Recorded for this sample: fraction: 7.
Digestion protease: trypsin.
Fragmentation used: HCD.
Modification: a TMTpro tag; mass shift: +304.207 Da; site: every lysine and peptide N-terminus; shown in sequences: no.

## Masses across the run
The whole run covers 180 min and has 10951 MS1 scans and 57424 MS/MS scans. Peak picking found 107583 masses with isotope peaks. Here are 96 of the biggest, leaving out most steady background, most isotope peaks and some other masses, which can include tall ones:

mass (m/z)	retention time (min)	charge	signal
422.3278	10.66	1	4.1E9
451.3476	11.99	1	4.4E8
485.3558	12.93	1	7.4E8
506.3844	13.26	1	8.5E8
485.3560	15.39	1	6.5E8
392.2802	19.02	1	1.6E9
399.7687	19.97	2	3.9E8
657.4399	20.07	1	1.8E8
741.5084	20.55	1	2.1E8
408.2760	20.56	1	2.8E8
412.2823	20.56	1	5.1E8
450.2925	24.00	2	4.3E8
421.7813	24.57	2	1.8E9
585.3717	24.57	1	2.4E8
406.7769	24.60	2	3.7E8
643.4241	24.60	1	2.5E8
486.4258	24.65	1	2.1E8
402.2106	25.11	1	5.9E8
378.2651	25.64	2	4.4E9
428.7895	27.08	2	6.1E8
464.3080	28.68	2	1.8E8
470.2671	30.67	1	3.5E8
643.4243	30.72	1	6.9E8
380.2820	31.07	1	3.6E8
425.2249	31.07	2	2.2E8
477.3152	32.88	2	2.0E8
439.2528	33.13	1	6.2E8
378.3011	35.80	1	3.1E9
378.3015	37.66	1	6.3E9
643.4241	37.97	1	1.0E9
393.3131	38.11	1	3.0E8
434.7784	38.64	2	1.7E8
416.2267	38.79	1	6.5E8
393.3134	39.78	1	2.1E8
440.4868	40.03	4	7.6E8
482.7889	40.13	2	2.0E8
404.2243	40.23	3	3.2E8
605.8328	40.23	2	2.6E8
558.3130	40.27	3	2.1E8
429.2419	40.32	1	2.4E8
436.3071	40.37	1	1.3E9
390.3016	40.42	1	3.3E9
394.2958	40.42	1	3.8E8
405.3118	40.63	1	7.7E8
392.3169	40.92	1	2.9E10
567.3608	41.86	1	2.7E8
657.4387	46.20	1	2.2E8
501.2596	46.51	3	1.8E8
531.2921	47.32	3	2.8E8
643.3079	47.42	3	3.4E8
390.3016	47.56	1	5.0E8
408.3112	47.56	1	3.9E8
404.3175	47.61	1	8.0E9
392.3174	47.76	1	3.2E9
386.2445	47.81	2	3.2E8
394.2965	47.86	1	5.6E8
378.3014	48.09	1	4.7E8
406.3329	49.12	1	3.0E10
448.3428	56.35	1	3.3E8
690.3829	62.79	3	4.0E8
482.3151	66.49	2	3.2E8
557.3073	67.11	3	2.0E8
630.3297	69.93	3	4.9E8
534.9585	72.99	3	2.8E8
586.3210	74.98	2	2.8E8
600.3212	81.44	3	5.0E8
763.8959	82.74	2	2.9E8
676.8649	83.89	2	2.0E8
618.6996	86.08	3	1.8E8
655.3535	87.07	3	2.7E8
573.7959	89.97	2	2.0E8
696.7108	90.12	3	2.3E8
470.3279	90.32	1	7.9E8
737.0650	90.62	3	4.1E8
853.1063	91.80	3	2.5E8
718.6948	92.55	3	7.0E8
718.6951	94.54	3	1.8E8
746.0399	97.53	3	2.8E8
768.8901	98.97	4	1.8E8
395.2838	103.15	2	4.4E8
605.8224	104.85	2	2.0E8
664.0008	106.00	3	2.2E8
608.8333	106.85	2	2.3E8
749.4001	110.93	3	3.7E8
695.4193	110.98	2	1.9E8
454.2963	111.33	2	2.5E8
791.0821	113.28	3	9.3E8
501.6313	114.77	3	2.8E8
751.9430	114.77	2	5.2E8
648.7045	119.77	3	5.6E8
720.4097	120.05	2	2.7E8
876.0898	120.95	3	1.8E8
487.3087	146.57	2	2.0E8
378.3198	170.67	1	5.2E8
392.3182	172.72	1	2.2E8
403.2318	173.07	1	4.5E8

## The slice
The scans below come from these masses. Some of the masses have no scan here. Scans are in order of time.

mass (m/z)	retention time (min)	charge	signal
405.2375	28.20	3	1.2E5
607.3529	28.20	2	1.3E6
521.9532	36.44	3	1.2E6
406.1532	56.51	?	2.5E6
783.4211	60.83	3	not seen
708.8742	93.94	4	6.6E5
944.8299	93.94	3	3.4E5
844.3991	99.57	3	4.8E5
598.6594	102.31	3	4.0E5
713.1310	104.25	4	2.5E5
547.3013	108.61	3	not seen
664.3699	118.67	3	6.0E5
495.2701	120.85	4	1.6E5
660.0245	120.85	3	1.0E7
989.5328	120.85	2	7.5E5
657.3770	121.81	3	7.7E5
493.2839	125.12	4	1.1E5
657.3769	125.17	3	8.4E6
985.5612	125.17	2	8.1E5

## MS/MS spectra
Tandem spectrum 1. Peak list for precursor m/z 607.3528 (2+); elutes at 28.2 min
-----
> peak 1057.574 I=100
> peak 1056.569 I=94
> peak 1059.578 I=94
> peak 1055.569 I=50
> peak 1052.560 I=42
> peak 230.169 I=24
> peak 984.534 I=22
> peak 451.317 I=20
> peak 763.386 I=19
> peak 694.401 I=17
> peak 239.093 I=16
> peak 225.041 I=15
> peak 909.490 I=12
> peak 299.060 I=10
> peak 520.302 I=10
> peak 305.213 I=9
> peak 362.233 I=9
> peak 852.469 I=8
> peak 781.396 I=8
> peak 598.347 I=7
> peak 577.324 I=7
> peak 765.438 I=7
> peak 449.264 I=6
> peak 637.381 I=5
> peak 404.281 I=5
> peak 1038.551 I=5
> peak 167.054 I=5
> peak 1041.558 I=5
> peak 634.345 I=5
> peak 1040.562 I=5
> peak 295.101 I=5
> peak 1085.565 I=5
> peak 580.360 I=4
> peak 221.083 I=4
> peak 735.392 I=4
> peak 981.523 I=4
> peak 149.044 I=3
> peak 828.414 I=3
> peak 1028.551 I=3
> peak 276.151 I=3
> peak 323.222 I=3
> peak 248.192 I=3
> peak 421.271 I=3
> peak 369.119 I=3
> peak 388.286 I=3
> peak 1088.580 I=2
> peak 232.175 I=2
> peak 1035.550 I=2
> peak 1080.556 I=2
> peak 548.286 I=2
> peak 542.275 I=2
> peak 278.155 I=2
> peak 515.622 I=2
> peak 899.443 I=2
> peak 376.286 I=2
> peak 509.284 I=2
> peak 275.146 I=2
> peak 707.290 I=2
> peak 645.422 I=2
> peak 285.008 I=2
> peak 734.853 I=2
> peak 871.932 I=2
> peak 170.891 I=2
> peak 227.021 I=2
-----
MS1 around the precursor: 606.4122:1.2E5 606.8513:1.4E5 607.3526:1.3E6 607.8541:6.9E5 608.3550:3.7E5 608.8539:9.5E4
Ranked matches:
* GSAGGEK | 0.99
Fragment assignments:
y1	451.317
y2	580.360
y3	637.381
y4	694.401
y5	765.438
y6	852.469
b1	362.233
b2	449.264
b3	520.302
b4	577.324
b5	634.345
b6	763.386
a2	421.271
a6	735.392
p-H2O++	598.347
intact tag	305.213

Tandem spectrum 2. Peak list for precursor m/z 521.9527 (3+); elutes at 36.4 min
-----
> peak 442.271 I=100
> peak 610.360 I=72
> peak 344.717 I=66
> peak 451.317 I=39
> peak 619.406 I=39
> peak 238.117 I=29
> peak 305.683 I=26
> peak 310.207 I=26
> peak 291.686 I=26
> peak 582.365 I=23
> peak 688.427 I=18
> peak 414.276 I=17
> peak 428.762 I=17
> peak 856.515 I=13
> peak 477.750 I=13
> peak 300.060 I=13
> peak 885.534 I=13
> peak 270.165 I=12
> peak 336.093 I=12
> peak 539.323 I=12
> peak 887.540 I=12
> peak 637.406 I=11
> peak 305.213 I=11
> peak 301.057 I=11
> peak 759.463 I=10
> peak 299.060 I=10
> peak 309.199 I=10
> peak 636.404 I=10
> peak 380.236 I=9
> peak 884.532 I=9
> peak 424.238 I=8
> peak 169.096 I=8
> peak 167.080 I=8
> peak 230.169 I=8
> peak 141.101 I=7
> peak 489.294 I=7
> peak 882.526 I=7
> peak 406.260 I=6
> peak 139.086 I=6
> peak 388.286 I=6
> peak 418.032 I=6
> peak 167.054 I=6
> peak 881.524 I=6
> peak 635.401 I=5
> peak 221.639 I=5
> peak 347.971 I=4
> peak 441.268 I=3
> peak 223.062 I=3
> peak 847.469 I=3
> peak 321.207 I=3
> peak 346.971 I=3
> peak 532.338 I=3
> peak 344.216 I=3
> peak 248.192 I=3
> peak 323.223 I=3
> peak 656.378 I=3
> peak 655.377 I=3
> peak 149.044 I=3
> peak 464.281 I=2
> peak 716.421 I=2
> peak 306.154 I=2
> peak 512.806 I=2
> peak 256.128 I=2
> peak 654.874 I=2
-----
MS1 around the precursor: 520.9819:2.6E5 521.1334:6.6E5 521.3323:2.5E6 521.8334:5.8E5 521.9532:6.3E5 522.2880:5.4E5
Ranked matches:
* HPAPAS(+79.97)PAK | 0.99
Fragment assignments:
y1	451.317
y3	619.406
y3++	310.207
y6++	477.750
b1	442.271
b1++	221.639
b2	539.323
b2++	270.165
b3	610.360
b3++	305.683
y4-H3PO4	688.427
y4-H3PO4++	344.717
y5-H3PO4	759.463
y5-H3PO4++	380.236
y6-H3PO4	856.515
y6-H3PO4++	428.762
y7-H3PO4++	464.281
y8-H3PO4++	512.806
b6-H3PO4	847.469
b6-H3PO4++	424.238
a1	414.276
a3	582.365
p-H3PO4+++	489.294
int. PA-CO	141.101
int. PA	169.096
int. PAS(+79.97)	336.093
intact tag	305.213

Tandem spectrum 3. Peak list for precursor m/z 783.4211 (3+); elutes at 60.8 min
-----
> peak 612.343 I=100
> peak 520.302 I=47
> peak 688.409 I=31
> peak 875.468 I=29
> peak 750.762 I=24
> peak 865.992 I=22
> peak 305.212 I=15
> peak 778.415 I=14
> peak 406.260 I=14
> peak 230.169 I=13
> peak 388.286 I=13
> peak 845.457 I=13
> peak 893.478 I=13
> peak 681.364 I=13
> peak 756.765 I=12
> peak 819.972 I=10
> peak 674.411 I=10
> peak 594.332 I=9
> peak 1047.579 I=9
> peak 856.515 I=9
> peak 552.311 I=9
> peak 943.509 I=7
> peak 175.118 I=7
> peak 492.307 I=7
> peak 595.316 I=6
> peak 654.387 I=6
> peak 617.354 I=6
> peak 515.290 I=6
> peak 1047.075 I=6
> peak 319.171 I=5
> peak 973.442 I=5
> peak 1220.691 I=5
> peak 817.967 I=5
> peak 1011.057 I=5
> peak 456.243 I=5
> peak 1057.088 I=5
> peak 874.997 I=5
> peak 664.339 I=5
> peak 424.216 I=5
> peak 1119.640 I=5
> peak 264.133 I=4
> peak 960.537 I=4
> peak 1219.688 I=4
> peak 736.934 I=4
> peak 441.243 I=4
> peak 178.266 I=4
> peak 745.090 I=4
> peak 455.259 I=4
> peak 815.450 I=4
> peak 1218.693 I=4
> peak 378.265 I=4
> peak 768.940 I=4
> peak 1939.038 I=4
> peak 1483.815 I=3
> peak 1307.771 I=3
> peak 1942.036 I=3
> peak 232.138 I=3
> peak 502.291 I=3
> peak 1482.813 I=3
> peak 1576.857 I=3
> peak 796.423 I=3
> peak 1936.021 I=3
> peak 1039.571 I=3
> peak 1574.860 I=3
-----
Ranked matches:
* AFNVISAWALQAGPRDGNR with an M+1 precursor | 0.50
* DARAQQTAEVVHAHARGAR | 0.10
The fragments do not clearly separate these candidates.
Fragment assignments for the leading candidate:
y1	175.118
b12	1576.857
intact tag	305.212

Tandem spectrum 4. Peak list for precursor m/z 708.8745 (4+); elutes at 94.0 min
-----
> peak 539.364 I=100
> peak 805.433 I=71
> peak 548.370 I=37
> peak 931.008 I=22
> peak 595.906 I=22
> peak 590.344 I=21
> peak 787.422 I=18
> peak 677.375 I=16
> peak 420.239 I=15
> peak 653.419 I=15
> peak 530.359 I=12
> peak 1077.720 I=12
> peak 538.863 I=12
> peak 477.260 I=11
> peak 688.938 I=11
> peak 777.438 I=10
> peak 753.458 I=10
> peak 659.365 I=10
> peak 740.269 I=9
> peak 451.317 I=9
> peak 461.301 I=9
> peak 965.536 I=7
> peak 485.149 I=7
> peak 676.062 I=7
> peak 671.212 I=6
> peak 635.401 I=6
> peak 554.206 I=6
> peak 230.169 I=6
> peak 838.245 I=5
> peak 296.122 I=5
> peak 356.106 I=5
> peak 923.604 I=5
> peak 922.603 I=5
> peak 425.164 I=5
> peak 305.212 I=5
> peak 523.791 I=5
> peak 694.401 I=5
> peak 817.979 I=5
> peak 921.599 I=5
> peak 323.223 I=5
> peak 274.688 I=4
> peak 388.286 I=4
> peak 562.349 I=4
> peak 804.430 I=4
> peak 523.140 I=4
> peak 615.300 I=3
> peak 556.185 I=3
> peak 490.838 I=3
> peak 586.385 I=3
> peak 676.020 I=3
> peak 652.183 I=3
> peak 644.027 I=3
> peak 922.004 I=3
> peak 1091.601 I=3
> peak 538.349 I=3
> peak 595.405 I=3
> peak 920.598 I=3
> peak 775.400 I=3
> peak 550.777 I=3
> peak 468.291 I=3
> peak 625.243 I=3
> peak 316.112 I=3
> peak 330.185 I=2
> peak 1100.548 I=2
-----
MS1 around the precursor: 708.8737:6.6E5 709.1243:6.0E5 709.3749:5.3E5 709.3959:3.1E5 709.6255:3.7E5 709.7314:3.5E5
Ranked matches:
* N(+0.98)GLS(+79.97)QPSEEEADIPKPK | 0.90
Fragment assignments:
y1	451.317
y2	548.370
y2++	274.688
y3++	490.838
y4	1077.720
y4++	539.364
y5++	595.906
y6++	653.419
y7++	688.938
y8++	753.458
y9++	817.979
b1	420.239
b2	477.260
b3	590.344
y2-H2O	530.359
y12-H2O++	965.536
b4-H3PO4	659.365
b5-H3PO4	787.422
b8-H3PO4	1100.548
a3	562.349
int. EAD	316.112
intact tag	305.212

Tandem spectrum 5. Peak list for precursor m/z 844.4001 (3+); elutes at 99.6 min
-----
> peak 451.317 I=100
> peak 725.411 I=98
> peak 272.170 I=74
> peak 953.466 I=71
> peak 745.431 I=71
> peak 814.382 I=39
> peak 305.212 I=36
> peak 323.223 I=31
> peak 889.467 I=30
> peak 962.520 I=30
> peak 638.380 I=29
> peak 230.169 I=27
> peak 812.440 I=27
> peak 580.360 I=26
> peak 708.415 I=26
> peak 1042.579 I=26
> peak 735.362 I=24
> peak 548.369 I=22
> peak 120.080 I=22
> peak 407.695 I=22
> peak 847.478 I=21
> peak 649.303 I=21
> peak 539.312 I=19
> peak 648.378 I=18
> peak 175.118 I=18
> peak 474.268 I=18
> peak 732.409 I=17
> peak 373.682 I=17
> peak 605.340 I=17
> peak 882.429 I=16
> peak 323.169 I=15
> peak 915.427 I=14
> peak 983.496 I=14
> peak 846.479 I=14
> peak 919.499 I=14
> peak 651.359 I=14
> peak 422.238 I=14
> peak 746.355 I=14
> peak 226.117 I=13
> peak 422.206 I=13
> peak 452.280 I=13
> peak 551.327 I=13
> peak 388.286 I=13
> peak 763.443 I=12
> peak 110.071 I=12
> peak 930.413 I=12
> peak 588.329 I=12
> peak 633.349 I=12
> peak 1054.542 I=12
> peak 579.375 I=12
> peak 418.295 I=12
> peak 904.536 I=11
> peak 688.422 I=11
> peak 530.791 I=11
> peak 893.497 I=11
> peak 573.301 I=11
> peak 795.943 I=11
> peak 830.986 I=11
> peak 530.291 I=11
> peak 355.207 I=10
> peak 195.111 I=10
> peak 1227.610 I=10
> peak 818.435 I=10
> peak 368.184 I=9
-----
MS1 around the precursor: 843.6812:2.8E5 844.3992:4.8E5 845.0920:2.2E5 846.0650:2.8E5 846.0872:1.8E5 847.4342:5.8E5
Ranked matches:
* FSVSPAS(+79.97)PSSQQTPPPVT(+79.97)PR | 0.95
Fragment assignments:
y1	175.118
y2	272.170
y5	649.303
y6	746.355
y6++	373.682
y7++	422.206
b1	452.280
b2	539.312
b3	638.380
b4	725.411
b6	893.497
y3-H3PO4	355.207
y5-H3PO4	551.327
y6-H3PO4	648.378
y7-H3PO4	745.431
y8-H3PO4	846.479
b7-H3PO4	962.520
F immonium	120.080
intact tag	305.212

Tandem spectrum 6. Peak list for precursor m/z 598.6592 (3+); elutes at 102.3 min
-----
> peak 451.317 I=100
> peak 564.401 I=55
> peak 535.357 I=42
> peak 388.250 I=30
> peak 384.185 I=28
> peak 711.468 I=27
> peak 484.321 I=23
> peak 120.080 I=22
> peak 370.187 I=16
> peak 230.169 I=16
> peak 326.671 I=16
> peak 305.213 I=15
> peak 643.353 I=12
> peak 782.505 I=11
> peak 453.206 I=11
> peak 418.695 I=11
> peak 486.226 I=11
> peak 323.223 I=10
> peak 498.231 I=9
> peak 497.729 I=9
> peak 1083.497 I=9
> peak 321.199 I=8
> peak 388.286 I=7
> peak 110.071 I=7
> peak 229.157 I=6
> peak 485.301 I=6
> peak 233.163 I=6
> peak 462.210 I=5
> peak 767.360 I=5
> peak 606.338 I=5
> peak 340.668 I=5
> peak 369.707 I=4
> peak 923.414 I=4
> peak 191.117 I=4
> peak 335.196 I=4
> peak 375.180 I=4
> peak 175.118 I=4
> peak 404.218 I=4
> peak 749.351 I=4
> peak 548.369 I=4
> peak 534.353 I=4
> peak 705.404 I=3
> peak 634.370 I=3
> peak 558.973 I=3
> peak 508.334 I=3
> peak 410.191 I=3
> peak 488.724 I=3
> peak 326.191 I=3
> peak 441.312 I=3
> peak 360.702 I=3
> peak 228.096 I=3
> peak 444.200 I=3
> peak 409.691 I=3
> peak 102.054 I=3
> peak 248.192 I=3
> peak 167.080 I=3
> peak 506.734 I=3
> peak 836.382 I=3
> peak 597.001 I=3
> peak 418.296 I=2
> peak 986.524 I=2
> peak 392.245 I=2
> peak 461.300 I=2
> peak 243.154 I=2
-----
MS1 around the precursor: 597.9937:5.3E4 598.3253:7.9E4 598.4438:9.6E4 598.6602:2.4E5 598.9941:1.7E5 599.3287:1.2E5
Ranked matches:
* T(+79.97)PPSSSAAFLK | 0.99
Fragment assignments:
y1	451.317
y2	564.401
y3	711.468
y4	782.505
b1	486.226
b4	767.360
b8	1083.497
b2-H3PO4	485.301
b4-H2O	749.351
b5-H2O	836.382
b6-H2O	923.414
F immonium	120.080
intact tag	305.213

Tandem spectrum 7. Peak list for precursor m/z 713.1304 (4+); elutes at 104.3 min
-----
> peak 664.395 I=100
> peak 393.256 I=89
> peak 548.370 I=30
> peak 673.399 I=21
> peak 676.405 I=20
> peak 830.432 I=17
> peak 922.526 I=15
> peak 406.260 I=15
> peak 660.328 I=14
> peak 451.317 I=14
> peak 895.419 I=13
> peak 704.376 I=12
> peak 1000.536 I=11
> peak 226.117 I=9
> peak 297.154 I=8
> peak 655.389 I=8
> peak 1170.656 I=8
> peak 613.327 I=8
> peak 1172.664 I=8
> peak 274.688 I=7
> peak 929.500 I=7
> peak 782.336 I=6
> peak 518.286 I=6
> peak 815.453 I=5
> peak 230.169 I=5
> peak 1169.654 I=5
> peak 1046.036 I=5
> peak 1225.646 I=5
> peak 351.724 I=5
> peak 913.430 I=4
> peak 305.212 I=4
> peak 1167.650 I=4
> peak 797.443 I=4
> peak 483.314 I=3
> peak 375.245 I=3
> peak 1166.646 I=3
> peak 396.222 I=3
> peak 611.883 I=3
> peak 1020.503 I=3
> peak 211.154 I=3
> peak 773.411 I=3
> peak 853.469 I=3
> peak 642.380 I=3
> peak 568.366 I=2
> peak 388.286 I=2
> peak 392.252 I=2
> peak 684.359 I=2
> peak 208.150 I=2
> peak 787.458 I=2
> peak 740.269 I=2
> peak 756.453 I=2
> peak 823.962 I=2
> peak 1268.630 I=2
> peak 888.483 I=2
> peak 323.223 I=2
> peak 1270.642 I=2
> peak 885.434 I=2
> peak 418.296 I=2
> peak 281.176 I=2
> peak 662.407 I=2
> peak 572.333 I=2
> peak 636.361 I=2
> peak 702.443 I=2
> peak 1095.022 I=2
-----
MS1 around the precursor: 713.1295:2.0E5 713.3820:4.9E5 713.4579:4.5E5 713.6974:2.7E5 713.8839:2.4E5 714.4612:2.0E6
Ranked matches: no peptide assigned

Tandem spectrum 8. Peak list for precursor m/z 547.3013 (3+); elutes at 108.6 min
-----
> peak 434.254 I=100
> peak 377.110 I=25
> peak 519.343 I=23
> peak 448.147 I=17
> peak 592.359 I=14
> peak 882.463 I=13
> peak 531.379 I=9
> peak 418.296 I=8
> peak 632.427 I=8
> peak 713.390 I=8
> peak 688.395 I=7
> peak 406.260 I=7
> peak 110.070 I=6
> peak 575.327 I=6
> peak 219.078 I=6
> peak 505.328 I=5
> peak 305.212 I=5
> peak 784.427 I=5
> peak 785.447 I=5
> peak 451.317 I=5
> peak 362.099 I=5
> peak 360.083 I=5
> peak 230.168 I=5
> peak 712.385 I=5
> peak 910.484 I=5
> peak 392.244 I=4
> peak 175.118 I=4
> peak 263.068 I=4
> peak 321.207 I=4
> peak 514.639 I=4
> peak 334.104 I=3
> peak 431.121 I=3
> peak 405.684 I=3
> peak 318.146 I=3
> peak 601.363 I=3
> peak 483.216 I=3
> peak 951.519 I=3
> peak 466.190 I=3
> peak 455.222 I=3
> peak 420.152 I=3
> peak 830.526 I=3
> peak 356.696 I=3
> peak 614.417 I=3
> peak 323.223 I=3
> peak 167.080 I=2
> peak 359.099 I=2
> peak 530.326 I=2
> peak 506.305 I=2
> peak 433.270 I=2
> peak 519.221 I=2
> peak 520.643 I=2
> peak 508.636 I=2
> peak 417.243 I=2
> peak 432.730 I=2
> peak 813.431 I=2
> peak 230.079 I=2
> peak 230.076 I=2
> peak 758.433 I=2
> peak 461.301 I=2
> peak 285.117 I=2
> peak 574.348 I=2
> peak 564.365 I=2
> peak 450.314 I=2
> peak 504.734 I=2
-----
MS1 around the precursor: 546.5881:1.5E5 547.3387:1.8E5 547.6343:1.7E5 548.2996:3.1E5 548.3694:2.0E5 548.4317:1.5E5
Ranked matches:
* LLTPTHS(+79.97)FLAR | 0.99
Fragment assignments:
y1	175.118
y4	506.305
y6++	405.684
y8++	504.734
b1	418.296
b2	531.379
b3	632.427
b5	830.526
y5-H3PO4	575.327
y6-H3PO4	712.385
y6-H3PO4++	356.696
y7-H3PO4	813.431
y8-H3PO4	910.484
b3-H2O	614.417
p-H3PO4+++	514.639
H immonium	110.070
intact tag	305.212

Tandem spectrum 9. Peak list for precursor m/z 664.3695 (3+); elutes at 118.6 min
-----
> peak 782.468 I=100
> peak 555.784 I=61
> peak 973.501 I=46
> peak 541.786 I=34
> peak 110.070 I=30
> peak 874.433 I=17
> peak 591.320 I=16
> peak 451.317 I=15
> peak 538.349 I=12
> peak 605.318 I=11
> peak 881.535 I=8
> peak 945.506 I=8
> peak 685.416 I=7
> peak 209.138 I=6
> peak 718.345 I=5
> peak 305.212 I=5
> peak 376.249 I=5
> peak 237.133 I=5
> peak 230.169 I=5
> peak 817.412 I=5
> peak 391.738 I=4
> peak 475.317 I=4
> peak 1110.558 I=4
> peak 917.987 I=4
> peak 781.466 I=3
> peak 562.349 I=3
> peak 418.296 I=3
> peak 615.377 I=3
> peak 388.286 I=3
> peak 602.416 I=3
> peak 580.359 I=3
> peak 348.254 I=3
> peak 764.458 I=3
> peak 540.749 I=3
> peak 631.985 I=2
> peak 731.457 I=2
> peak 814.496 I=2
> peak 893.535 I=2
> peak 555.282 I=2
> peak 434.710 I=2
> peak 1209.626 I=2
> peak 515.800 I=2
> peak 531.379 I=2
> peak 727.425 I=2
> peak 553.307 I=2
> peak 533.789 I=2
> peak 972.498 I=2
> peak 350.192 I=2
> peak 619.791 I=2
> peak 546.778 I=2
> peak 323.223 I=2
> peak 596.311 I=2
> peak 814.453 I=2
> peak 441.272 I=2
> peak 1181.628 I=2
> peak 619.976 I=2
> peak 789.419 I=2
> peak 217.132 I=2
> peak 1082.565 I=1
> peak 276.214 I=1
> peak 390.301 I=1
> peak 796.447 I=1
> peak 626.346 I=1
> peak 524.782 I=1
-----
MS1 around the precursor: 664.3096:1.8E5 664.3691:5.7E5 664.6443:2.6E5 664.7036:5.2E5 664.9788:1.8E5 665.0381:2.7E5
Ranked matches:
* AVY(+79.97)VGVHVPFSK | 0.99
Fragment assignments:
y1	451.317
y2	538.349
y3	685.416
y4	782.468
y4++	391.738
y5	881.535
y5++	441.272
b1	376.249
b2	475.317
b3	718.345
b4	817.412
b5	874.433
b6	973.501
b7	1110.558
b7++	555.784
b8	1209.626
b8++	605.318
y4-H2O	764.458
b7-H2O++	546.778
b8-H2O++	596.311
a1	348.254
a4	789.419
a6	945.506
a7	1082.565
a8	1181.628
int. VH-CO	209.138
int. VH	237.133
H immonium	110.070
intact tag	305.212

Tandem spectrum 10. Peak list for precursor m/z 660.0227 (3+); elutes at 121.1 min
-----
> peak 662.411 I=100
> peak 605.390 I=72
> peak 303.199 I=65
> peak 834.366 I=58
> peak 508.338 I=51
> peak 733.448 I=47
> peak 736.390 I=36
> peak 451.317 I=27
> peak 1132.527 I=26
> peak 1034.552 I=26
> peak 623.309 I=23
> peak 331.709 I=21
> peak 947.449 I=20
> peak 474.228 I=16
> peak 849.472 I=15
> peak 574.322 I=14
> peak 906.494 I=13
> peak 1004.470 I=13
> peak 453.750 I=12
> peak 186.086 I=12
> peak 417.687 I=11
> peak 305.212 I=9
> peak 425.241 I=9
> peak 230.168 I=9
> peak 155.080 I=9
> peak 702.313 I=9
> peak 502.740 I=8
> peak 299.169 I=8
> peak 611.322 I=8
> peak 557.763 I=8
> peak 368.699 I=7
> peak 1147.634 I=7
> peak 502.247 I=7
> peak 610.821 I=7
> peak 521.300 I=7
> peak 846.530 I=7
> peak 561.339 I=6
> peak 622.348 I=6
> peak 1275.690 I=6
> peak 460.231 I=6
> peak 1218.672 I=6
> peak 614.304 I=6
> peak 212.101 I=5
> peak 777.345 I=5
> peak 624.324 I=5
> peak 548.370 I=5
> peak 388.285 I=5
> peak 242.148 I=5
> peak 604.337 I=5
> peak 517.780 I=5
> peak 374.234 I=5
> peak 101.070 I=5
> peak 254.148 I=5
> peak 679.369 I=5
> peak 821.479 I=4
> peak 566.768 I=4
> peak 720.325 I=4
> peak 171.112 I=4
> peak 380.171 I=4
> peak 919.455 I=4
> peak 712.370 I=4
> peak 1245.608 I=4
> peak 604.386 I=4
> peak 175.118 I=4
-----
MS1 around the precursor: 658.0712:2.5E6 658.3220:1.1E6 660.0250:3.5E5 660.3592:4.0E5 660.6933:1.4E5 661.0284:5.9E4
Ranked matches:
* S(+79.97)FTGGLGQLAGPGK | 0.99
Fragment assignments:
y1	451.317
y2	508.338
y3	605.390
y3++	303.199
y4	662.411
y4++	331.709
y5	733.448
y6	846.530
b3	720.325
b4	777.345
b5	834.366
b6	947.449
b7	1004.470
b8	1132.527
b9	1245.608
b2-H3PO4	521.300
b3-H3PO4	622.348
b3-H2O	702.313
b4-H3PO4	679.369
b5-H3PO4	736.390
b6-H3PO4	849.472
b7-H3PO4	906.494
b8-H3PO4	1034.552
b9-H3PO4	1147.634
b10-H3PO4	1218.672
b11-H3PO4	1275.690
a6	919.455
int. GP	155.080
int. GL	171.112
int. GQ	186.086
int. GPG	212.101
int. QL	242.148
int. LGQ	299.169
Q immonium	101.070
intact tag	305.212

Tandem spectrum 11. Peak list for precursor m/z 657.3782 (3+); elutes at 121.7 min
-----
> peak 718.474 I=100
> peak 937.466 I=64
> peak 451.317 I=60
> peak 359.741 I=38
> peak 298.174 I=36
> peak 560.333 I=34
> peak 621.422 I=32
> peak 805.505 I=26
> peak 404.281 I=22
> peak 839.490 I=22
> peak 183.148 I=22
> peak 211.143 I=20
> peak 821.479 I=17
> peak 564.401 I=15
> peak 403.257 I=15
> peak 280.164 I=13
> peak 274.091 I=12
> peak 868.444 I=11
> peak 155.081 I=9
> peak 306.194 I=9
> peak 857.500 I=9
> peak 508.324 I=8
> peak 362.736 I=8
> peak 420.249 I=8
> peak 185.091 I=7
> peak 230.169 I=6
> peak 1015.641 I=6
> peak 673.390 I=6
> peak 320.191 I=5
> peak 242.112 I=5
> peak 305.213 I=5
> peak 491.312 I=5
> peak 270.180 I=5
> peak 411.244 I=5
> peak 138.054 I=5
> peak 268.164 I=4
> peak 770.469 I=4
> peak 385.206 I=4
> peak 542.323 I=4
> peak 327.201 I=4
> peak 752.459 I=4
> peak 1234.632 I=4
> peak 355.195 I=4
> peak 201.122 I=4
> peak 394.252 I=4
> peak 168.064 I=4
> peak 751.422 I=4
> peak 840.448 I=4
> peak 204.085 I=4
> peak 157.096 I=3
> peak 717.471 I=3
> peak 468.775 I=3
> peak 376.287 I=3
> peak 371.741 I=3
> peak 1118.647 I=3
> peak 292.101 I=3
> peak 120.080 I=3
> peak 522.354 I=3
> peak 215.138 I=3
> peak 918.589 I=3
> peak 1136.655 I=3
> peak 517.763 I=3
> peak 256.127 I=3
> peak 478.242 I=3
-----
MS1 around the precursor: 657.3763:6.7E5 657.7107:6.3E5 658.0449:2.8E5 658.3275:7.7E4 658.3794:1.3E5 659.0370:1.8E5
Ranked matches:
* VSS(+79.97)PLSPLSPGIK | 0.98
Fragment assignments:
y1	451.317
y2	564.401
y3	621.422
y4	718.474
y4++	359.741
y5	805.505
y5++	403.257
y6	918.589
y7	1015.641
y7++	508.324
b1	404.281
b2	491.312
b5	868.444
y5-H2O++	394.252
b3-H3PO4	560.333
b5-H3PO4	770.469
b6-H3PO4	857.500
b6-H2O	937.466
b9-H2O	1234.632
a1	376.287
a5	840.448
int. PG	155.081
int. SP-CO	157.096
int. PL-CO	183.148
int. SP	185.091
int. LS	201.122
int. PL	211.143
int. SPG	242.112
int. PGI	268.164
int. PLS-H2O	280.164
int. PLS	298.174
int. LSPG	355.195
int. SPLS	385.206
intact tag	305.213

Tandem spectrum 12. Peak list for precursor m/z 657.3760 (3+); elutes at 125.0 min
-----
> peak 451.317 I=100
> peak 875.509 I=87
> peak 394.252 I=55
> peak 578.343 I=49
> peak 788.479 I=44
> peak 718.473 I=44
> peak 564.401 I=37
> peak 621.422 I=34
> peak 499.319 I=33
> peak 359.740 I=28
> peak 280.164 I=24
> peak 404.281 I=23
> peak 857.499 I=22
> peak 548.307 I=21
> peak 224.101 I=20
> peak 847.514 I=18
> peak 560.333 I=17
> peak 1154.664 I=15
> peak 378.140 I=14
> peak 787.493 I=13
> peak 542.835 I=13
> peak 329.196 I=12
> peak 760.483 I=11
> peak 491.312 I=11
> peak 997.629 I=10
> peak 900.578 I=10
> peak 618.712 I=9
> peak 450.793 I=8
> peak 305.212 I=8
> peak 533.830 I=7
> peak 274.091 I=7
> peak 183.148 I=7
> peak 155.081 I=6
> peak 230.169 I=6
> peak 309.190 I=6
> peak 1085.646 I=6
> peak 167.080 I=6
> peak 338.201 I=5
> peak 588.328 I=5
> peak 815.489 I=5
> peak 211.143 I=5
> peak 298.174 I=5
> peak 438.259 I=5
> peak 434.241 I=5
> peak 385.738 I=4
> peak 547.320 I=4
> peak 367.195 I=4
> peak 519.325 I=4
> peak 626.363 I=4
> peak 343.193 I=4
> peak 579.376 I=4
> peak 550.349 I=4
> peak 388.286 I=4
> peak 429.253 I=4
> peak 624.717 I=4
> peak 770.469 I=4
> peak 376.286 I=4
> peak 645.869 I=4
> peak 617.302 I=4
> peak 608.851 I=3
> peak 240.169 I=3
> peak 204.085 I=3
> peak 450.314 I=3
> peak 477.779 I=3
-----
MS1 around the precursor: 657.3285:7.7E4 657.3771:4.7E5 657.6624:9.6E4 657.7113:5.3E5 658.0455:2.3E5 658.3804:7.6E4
Same precursor as scan 11, but 3 min later. A modification may sit on another residue here, which would move the fragments between the two sites. The peaks in common include scan 11's b1, b2, y1, y2, y3, y4 and y4++.
Ranked matches:
* VSSPLSPLS(+79.97)PGIK | 0.99
Fragment assignments:
y1	451.317
y2	564.401
y3	621.422
y4	718.473
y4++	359.740
y7++	548.307
b1	404.281
b2	491.312
b3	578.343
b5	788.479
b6	875.509
b8	1085.646
y5-H3PO4	787.493
y5-H3PO4++	394.252
y6-H3PO4	900.578
y6-H3PO4++	450.793
y7-H3PO4	997.629
y7-H3PO4++	499.319
y8-H3PO4++	542.835
b3-H2O	560.333
b5-H2O	770.469
b6-H2O	857.499
b9-H3PO4	1154.664
a1	376.286
a3	550.349
a5	760.483
a6	847.514
p-H3PO4+++	624.717
int. PG	155.081
int. PL-CO	183.148
int. PL	211.143
int. SPL-H2O	280.164
int. SPL	298.174
int. PLS(+79.97)	378.140
intact tag	305.212

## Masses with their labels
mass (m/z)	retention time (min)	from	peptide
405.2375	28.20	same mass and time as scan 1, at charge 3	GSAGGEK
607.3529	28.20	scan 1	GSAGGEK
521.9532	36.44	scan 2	HPAPAS(+79.97)PAK
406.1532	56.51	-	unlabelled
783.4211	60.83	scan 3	AFNVISAWALQAGPRDGNR with an M+1 precursor (uncertain)
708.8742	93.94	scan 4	N(+0.98)GLS(+79.97)QPSEEEADIPKPK
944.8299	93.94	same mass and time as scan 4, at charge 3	N(+0.98)GLS(+79.97)QPSEEEADIPKPK
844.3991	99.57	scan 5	FSVSPAS(+79.97)PSSQQTPPPVT(+79.97)PR
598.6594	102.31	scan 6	T(+79.97)PPSSSAAFLK
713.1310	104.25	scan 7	unlabelled
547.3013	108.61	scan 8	LLTPTHS(+79.97)FLAR
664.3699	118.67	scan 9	AVY(+79.97)VGVHVPFSK
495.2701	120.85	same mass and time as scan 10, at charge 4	S(+79.97)FTGGLGQLAGPGK
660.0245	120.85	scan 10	S(+79.97)FTGGLGQLAGPGK
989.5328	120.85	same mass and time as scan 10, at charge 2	S(+79.97)FTGGLGQLAGPGK
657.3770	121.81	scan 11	VSS(+79.97)PLSPLSPGIK
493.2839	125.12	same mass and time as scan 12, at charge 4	VSSPLSPLS(+79.97)PGIK
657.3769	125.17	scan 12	VSSPLSPLS(+79.97)PGIK
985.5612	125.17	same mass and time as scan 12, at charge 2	VSSPLSPLS(+79.97)PGIK